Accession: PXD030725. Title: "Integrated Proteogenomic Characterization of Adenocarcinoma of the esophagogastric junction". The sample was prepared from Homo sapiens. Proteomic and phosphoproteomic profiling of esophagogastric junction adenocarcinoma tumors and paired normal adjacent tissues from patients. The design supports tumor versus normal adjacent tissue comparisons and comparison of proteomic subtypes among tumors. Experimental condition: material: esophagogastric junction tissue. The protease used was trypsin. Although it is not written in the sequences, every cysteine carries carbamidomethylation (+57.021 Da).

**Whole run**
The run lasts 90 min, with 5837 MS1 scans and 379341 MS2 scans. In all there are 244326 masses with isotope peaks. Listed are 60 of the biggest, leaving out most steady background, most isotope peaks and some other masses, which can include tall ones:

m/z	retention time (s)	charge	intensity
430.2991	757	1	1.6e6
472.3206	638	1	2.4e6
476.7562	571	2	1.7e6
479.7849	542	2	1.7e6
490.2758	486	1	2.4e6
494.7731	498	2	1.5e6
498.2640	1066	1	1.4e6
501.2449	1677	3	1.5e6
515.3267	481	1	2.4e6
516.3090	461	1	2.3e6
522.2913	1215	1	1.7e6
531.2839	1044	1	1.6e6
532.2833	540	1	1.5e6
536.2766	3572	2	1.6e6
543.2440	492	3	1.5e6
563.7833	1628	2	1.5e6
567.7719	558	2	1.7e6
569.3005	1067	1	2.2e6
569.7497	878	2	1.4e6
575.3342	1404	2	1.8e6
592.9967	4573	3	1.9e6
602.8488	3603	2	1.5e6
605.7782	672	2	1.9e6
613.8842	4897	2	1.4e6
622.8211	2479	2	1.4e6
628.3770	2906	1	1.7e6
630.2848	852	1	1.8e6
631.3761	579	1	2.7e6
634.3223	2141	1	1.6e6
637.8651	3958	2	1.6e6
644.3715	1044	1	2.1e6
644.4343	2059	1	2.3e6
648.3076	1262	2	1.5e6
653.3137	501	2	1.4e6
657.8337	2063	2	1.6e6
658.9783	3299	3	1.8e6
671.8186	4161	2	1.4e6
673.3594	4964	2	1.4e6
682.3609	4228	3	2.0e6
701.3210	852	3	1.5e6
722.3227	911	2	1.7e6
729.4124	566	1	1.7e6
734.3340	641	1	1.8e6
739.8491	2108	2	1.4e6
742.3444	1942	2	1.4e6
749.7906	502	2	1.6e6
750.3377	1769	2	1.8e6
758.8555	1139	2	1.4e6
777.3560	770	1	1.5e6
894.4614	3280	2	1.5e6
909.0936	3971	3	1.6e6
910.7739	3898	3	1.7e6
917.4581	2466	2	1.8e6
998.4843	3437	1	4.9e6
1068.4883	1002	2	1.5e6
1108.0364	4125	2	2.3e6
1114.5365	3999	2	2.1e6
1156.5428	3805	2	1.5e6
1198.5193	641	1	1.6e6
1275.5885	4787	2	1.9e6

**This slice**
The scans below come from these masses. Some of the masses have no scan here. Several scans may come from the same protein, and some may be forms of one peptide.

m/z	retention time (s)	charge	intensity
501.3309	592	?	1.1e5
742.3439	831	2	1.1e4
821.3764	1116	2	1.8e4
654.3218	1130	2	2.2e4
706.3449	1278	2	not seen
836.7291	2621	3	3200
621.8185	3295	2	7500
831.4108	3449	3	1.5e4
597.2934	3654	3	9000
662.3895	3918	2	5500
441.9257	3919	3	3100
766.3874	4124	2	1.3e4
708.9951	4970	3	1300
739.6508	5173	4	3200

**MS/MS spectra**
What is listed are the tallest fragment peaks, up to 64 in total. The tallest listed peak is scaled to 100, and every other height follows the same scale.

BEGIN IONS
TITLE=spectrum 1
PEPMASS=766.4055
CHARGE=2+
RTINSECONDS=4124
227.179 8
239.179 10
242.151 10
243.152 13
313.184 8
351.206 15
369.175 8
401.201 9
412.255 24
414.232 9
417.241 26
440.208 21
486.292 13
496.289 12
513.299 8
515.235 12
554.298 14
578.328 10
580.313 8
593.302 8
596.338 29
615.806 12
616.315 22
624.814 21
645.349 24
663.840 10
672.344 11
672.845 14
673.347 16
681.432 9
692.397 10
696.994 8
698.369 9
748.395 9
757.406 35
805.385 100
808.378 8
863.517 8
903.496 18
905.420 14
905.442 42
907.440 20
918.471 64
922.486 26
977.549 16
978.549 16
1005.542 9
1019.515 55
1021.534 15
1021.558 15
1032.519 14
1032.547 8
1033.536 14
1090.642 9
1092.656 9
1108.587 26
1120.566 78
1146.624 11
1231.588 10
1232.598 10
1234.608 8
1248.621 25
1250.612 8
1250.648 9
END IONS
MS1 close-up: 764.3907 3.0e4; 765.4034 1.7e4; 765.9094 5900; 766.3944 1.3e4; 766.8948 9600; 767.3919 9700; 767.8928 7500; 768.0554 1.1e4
Likeliest peptide: VALQTTICEVLER (0.99)
From: Exopolyphosphatase PRUNE1 (PRUNE1, Q86TP1)
Assigned peaks:
805.385: y6
1120.566: y9
918.471: y7
1019.515: y8
757.406: precursor-H2O++
596.338: b6-H2O
417.241: y3
1248.621: y10
412.255: b4
645.349: y5
624.814: y10++
673.347: y11-NH3++ isotope
672.845: y11-NH3++
615.806: y10-H2O++
672.344: y11-H2O++
242.151: LQ internal
1231.588: y10-NH3
1232.598: y10-NH3 isotope
414.232: ALQT internal
313.184: ALQ internal
513.299: b5

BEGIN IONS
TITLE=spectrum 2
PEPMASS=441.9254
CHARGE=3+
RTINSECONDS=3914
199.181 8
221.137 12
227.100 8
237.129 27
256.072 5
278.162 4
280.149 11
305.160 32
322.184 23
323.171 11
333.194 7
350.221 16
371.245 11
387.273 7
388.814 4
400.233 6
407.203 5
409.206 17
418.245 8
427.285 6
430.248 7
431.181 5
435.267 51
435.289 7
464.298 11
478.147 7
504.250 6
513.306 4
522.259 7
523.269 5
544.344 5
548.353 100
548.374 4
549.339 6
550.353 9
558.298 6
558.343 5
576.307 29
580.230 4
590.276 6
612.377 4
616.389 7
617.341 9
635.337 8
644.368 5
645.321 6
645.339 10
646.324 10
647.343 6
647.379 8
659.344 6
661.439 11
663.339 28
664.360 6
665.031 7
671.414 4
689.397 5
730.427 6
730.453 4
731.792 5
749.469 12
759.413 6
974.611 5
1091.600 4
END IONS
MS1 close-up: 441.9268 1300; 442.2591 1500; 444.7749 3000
Likeliest peptide: VHIPESILIFR (0.99)
From: Exopolyphosphatase PRUNE1 (PRUNE1, Q86TP1)
Assigned peaks:
548.353: y4
435.267: y3
305.160: y2-NH3
576.307: b5
663.339: b6
237.129: b2
322.184: y2
323.171: b6-H2O++
661.439: y5
227.100: PE internal
418.245: y3-NH3
430.248: y7-H2O++
427.285: SILI internal
558.298: b5-H2O
730.453: y6-H2O

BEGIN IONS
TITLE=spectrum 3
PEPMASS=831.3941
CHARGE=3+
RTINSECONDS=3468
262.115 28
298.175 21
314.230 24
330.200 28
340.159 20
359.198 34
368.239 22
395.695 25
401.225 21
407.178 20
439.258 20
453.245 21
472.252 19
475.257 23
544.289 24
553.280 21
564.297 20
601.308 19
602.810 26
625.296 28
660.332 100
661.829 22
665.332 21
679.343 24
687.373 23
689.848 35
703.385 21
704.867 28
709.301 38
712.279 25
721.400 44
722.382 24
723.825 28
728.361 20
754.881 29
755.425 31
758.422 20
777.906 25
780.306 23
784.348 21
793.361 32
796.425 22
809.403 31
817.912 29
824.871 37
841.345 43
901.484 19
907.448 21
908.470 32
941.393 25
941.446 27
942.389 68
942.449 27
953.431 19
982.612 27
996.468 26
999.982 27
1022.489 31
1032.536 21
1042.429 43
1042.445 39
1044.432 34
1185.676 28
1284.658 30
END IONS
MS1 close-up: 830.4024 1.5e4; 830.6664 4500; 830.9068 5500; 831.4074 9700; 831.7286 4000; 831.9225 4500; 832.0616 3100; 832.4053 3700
Likeliest peptide: TPVTGSHQVPTMTLTTMMEACAK (0.90)
From: Inositol 1,4,5-trisphosphate-gated calcium channel ITPR2 (ITPR2, Q14571)
Assigned peaks:
660.332: b13-H2O++
1042.429: y9
709.301: y6
793.361: y14++
1022.489: b19++
817.912: b16-H2O++
395.695: b8-H2O++
941.393: y8
544.289: b11-H2O++
553.280: b11++
298.175: b3
784.348: y14-H2O++
907.448: b9

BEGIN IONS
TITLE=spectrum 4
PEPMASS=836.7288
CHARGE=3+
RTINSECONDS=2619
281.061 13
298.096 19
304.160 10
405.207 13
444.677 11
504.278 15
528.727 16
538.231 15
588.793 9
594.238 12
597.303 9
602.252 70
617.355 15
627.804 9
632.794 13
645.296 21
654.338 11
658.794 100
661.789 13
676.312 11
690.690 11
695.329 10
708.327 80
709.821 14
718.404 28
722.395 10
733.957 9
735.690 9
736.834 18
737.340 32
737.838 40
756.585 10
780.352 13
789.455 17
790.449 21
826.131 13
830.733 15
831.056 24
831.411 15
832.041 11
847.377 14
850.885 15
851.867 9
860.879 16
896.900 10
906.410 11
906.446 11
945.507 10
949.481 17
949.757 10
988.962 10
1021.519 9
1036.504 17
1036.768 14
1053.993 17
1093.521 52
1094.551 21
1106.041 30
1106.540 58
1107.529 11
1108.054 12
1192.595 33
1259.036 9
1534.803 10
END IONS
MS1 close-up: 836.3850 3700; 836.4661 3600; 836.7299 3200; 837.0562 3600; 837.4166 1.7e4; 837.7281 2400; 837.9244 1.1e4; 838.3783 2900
Likeliest peptide: HCPPCHVSVELVGSCATLVTER (0.99)
From: Exopolyphosphatase PRUNE1 (PRUNE1, Q86TP1)
Assigned peaks:
658.794: b11++
708.327: b12++
602.252: b10++
1106.540: y20++ isotope
1093.521: y10
737.838: b13++ 2nd isotope
1192.595: y11
737.340: b13++ isotope
1106.041: y20++
718.404: y6
831.056: precursor-NH3+++
298.096: b2
736.834: b13++
949.481: y8
1036.504: y9
528.727: b9-H2O++
504.278: y4
830.733: precursor-H2O+++
617.355: y5
780.352: b14++
405.207: y3
444.677: b7++
304.160: y2

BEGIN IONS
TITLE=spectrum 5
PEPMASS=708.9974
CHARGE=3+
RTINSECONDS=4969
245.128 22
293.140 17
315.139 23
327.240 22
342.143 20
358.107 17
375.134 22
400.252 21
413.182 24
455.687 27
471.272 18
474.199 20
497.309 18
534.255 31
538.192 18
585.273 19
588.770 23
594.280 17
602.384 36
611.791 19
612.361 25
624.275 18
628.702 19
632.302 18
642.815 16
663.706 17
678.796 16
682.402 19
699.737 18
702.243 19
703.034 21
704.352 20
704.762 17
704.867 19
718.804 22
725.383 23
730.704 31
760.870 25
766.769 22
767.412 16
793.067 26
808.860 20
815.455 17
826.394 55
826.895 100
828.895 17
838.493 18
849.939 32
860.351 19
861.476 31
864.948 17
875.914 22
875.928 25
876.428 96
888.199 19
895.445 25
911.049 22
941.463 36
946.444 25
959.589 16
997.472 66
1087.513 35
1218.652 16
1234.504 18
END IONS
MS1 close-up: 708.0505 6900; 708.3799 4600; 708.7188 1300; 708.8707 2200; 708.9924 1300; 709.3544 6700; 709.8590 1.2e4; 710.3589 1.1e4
Likeliest peptide: MNEVMNLAHTFLQNFCR (0.90)
From: Inositol 1,4,5-trisphosphate-gated calcium channel ITPR2 (ITPR2, Q14571)
Assigned peaks:
826.895: y13++ isotope
997.472: y16++
826.394: y13++
534.255: y8-H2O++
875.928: y14++
760.870: y12++
375.134: b3
474.199: b4
611.791: y9++
358.107: b3-NH3

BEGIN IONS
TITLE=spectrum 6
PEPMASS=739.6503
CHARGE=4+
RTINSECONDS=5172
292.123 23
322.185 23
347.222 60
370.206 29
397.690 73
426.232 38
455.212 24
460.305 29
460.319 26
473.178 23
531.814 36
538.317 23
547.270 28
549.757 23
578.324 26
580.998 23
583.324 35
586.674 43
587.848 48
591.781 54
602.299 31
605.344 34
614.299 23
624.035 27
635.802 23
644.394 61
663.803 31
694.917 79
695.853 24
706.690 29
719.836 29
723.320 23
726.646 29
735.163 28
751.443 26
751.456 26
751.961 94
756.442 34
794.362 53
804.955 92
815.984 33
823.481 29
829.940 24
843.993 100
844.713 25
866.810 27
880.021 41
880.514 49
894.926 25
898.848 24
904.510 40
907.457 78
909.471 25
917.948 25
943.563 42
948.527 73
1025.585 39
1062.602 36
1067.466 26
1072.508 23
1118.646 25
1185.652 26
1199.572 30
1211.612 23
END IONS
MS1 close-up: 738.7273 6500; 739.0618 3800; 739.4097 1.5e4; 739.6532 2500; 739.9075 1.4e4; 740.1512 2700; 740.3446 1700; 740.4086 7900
Likeliest peptide: DEIDLHALYQAGQLTLILVDHHILSK (0.99)
From: Exopolyphosphatase PRUNE1 (PRUNE1, Q86TP1)
Assigned peaks:
843.993: y15++
694.917: y12++
907.457: b8
397.690: b7++
948.527: y8
644.394: y11++
347.222: y3
794.362: b7
587.848: y10++
586.674: y16+++
943.563: y17++
904.510: y24+++
370.206: AGQL internal
735.163: precursor-H2O++++
866.810: y23+++
751.456: y13++
460.319: y4
1185.652: y21++
723.320: b6
473.178: b4
322.185: LHA internal

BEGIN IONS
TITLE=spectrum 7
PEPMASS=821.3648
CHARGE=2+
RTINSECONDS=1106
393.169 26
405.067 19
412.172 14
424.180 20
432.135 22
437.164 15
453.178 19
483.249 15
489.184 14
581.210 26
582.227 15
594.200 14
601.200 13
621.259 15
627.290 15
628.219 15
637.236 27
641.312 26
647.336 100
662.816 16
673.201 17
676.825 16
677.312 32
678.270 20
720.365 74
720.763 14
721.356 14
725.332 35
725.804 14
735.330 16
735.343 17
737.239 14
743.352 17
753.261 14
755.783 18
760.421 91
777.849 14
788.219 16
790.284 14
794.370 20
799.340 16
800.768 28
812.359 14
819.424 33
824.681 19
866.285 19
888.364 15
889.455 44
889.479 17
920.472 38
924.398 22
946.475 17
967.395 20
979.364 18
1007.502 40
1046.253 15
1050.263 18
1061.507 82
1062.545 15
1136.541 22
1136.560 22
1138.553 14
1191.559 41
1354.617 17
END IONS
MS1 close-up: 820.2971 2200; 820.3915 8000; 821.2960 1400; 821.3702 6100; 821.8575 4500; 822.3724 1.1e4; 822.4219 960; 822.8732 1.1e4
Likeliest peptide: SSNYEN[+0.9840]GEIGESQVK (0.98)
From: Inositol 1,4,5-trisphosphate-gated calcium channel ITPR2 (ITPR2, Q14571)
Assigned peaks:
647.336: y6
760.421: y7
1061.507: y10
889.455: y8
725.332: y13-H2O++
677.312: y12++
581.210: b5
946.475: y9
753.261: b7
777.849: y14++
812.359: precursor-H2O++

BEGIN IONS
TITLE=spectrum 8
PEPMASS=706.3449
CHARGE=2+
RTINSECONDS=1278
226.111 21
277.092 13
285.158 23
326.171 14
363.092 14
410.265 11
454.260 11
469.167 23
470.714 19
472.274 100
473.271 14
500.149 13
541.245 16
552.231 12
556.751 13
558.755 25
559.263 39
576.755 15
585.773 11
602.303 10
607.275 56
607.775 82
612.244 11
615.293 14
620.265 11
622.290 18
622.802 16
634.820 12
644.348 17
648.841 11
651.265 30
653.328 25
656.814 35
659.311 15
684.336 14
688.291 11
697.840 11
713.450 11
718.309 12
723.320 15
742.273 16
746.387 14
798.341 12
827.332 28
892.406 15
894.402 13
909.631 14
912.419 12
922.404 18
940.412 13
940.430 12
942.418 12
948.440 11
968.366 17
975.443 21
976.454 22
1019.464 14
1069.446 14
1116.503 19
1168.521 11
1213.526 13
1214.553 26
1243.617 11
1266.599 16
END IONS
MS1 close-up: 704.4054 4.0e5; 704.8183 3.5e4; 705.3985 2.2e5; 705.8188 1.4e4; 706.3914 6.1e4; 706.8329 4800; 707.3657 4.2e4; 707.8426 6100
Likeliest peptide: VVTHDDCIPEVK (0.99)
From: Inositol 1,4,5-trisphosphate-gated calcium channel ITPR2 (ITPR2, Q14571)
Assigned peaks:
472.274: y4
607.775: y10++ isotope
607.275: y10++
656.814: y11++
827.332: b7
469.167: THDD internal
976.454: y8 isotope
975.443: y8
470.714: b8++
922.404: b8-H2O
1019.464: b9-H2O
326.171: PEV internal
556.751: y9++
940.412: b8
912.419: a8
697.840: precursor-NH3++
454.260: y4-H2O

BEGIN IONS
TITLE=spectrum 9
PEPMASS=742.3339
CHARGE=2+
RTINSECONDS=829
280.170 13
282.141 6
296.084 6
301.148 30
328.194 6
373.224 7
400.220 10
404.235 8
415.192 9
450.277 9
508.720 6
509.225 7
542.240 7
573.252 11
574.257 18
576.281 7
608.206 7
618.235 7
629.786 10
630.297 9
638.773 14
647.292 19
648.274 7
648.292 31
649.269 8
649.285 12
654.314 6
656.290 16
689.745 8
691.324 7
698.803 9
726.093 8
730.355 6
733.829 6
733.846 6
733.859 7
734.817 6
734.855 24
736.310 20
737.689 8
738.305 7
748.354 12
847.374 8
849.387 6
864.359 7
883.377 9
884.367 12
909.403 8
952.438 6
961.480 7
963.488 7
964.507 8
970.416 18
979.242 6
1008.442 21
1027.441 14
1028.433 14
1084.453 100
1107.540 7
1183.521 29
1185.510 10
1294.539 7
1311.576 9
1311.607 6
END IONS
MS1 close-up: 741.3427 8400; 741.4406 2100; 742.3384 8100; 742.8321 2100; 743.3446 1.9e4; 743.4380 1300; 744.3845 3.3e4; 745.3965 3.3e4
Likeliest peptide: TAQVGGSFSGQDSDK (0.99)
From: Inositol 1,4,5-trisphosphate-gated calcium channel ITPR2 (ITPR2, Q14571)
Assigned peaks:
1084.453: y11
301.148: b3
1183.521: y12
736.310: y7
647.292: y13-H2O++
574.257: y5-H2O
970.416: y9
656.290: y13++
1027.441: y10
649.285: y6
748.354: b8
400.220: b4
883.377: y8
1311.576: y13
1294.539: y13-NH3
733.829: precursor-NH3++
730.355: b8-H2O

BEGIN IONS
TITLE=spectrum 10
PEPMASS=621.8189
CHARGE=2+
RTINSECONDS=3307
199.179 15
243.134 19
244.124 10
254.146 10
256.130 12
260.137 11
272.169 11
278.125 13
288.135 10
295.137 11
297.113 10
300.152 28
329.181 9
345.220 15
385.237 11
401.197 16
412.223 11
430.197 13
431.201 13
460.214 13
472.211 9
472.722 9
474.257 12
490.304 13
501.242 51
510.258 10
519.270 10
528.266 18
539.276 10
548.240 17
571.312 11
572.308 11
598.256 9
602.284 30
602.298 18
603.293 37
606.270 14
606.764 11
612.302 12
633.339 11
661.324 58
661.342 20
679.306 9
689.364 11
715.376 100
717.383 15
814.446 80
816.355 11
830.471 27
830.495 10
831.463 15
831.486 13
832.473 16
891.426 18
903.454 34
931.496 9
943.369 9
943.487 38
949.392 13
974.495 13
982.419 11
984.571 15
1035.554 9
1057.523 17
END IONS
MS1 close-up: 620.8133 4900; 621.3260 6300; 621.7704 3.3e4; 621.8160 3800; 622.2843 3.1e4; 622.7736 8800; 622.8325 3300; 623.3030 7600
Likeliest peptide: ADLEVLTYYR (0.99)
From: Inositol 1,4,5-trisphosphate-gated calcium channel ITPR2 (ITPR2, Q14571)
Assigned peaks:
715.376: y5
814.446: y6
501.242: y3
943.487: y7
300.152: b3
528.266: b5
602.298: y4
510.258: b5-H2O

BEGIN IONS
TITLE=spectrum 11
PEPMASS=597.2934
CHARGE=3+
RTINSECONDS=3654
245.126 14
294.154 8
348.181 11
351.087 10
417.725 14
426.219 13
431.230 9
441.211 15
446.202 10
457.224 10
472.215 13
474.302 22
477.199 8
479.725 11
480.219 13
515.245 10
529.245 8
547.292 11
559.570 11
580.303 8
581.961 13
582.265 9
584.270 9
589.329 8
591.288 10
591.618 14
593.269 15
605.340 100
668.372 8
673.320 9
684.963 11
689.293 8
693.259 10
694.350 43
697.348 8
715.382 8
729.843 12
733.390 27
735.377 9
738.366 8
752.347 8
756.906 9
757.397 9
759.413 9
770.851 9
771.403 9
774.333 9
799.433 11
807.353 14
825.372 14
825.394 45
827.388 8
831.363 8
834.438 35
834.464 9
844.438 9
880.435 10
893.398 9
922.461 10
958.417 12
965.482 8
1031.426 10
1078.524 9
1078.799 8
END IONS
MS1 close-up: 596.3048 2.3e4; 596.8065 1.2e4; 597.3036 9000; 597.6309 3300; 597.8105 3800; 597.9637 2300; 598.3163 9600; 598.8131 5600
Likeliest peptide: TIHGVGEMMTQMVLSR (0.90)
From: Inositol 1,4,5-trisphosphate-gated calcium channel ITPR2 (ITPR2, Q14571)
Assigned peaks:
605.340: y5
825.394: b8
694.350: b7
834.438: y7
733.390: y6
474.302: y4
593.269: b11++
245.126: y2-NH3
417.725: y7++
591.618: precursor-NH3+++
547.292: b6-H2O
591.288: precursor-H2O+++
431.230: MVLS internal
584.270: b11-H2O++
1078.524: y9-H2O
715.382: y6-H2O
529.245: b10++
294.154: HGV internal
965.482: y8

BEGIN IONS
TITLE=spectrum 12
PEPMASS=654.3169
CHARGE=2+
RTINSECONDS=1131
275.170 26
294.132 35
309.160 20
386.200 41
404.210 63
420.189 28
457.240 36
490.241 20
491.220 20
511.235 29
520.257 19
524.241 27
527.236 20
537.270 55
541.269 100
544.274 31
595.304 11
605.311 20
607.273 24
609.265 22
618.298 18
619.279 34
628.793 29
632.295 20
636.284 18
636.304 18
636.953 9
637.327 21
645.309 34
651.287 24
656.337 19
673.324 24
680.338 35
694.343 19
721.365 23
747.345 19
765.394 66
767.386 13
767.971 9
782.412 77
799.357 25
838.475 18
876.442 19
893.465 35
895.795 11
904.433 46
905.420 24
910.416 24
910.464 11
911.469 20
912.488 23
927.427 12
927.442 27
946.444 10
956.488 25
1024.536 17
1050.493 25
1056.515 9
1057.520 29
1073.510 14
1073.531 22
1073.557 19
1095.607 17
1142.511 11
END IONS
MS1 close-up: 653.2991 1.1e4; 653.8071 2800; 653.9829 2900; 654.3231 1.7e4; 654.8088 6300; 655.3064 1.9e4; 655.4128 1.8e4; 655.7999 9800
Likeliest peptide: SFYQQLHEQK (0.99)
From: Inositol 1,4,5-trisphosphate-gated calcium channel ITPR2 (ITPR2, Q14571)
Assigned peaks:
541.269: y4
782.412: y6
765.394: y6-NH3
404.210: y3
537.270: y8++
904.433: b7
386.200: y3-H2O
645.309: precursor-H2O++
524.241: y4-NH3
275.170: y2
1073.531: y8
637.327: y5-NH3
910.464: y7
1056.515: y8-NH3

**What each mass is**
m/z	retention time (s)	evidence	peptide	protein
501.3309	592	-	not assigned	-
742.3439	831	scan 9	TAQVGGSFSGQDSDK	ITPR2
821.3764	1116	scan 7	SSNYEN[+0.9840]GEIGESQVK	ITPR2
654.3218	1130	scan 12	SFYQQLHEQK	ITPR2
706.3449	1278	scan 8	VVTHDDCIPEVK	ITPR2
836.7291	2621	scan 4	HCPPCHVSVELVGSCATLVTER	PRUNE1
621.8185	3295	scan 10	ADLEVLTYYR	ITPR2
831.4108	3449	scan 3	TPVTGSHQVPTMTLTTMMEACAK	ITPR2
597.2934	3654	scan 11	TIHGVGEMMTQMVLSR	ITPR2
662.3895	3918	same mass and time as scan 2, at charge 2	VHIPESILIFR	PRUNE1
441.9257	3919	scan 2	VHIPESILIFR	PRUNE1
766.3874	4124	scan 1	VALQTTICEVLER	PRUNE1
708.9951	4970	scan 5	MNEVMNLAHTFLQNFCR	ITPR2
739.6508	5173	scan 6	DEIDLHALYQAGQLTLILVDHHILSK	PRUNE1

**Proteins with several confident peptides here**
- Scans 1, 2, 4 and 6: 4 peptides of Exopolyphosphatase PRUNE1 (PRUNE1, Q86TP1). These scans cover residues 76-112, 134-155 and 306-318 of its 453 residues.
- Scans 3, 5, 7, 8, 9, 10, 11 and 12: 8 peptides of Inositol 1,4,5-trisphosphate-gated calcium channel ITPR2 (ITPR2, Q14571). These scans cover residues 722-731, 920-935, 1133-1147, 1231-1247, 1409-1420, 1723-1737, 1792-1801 and 2432-2454 of its 2701 residues.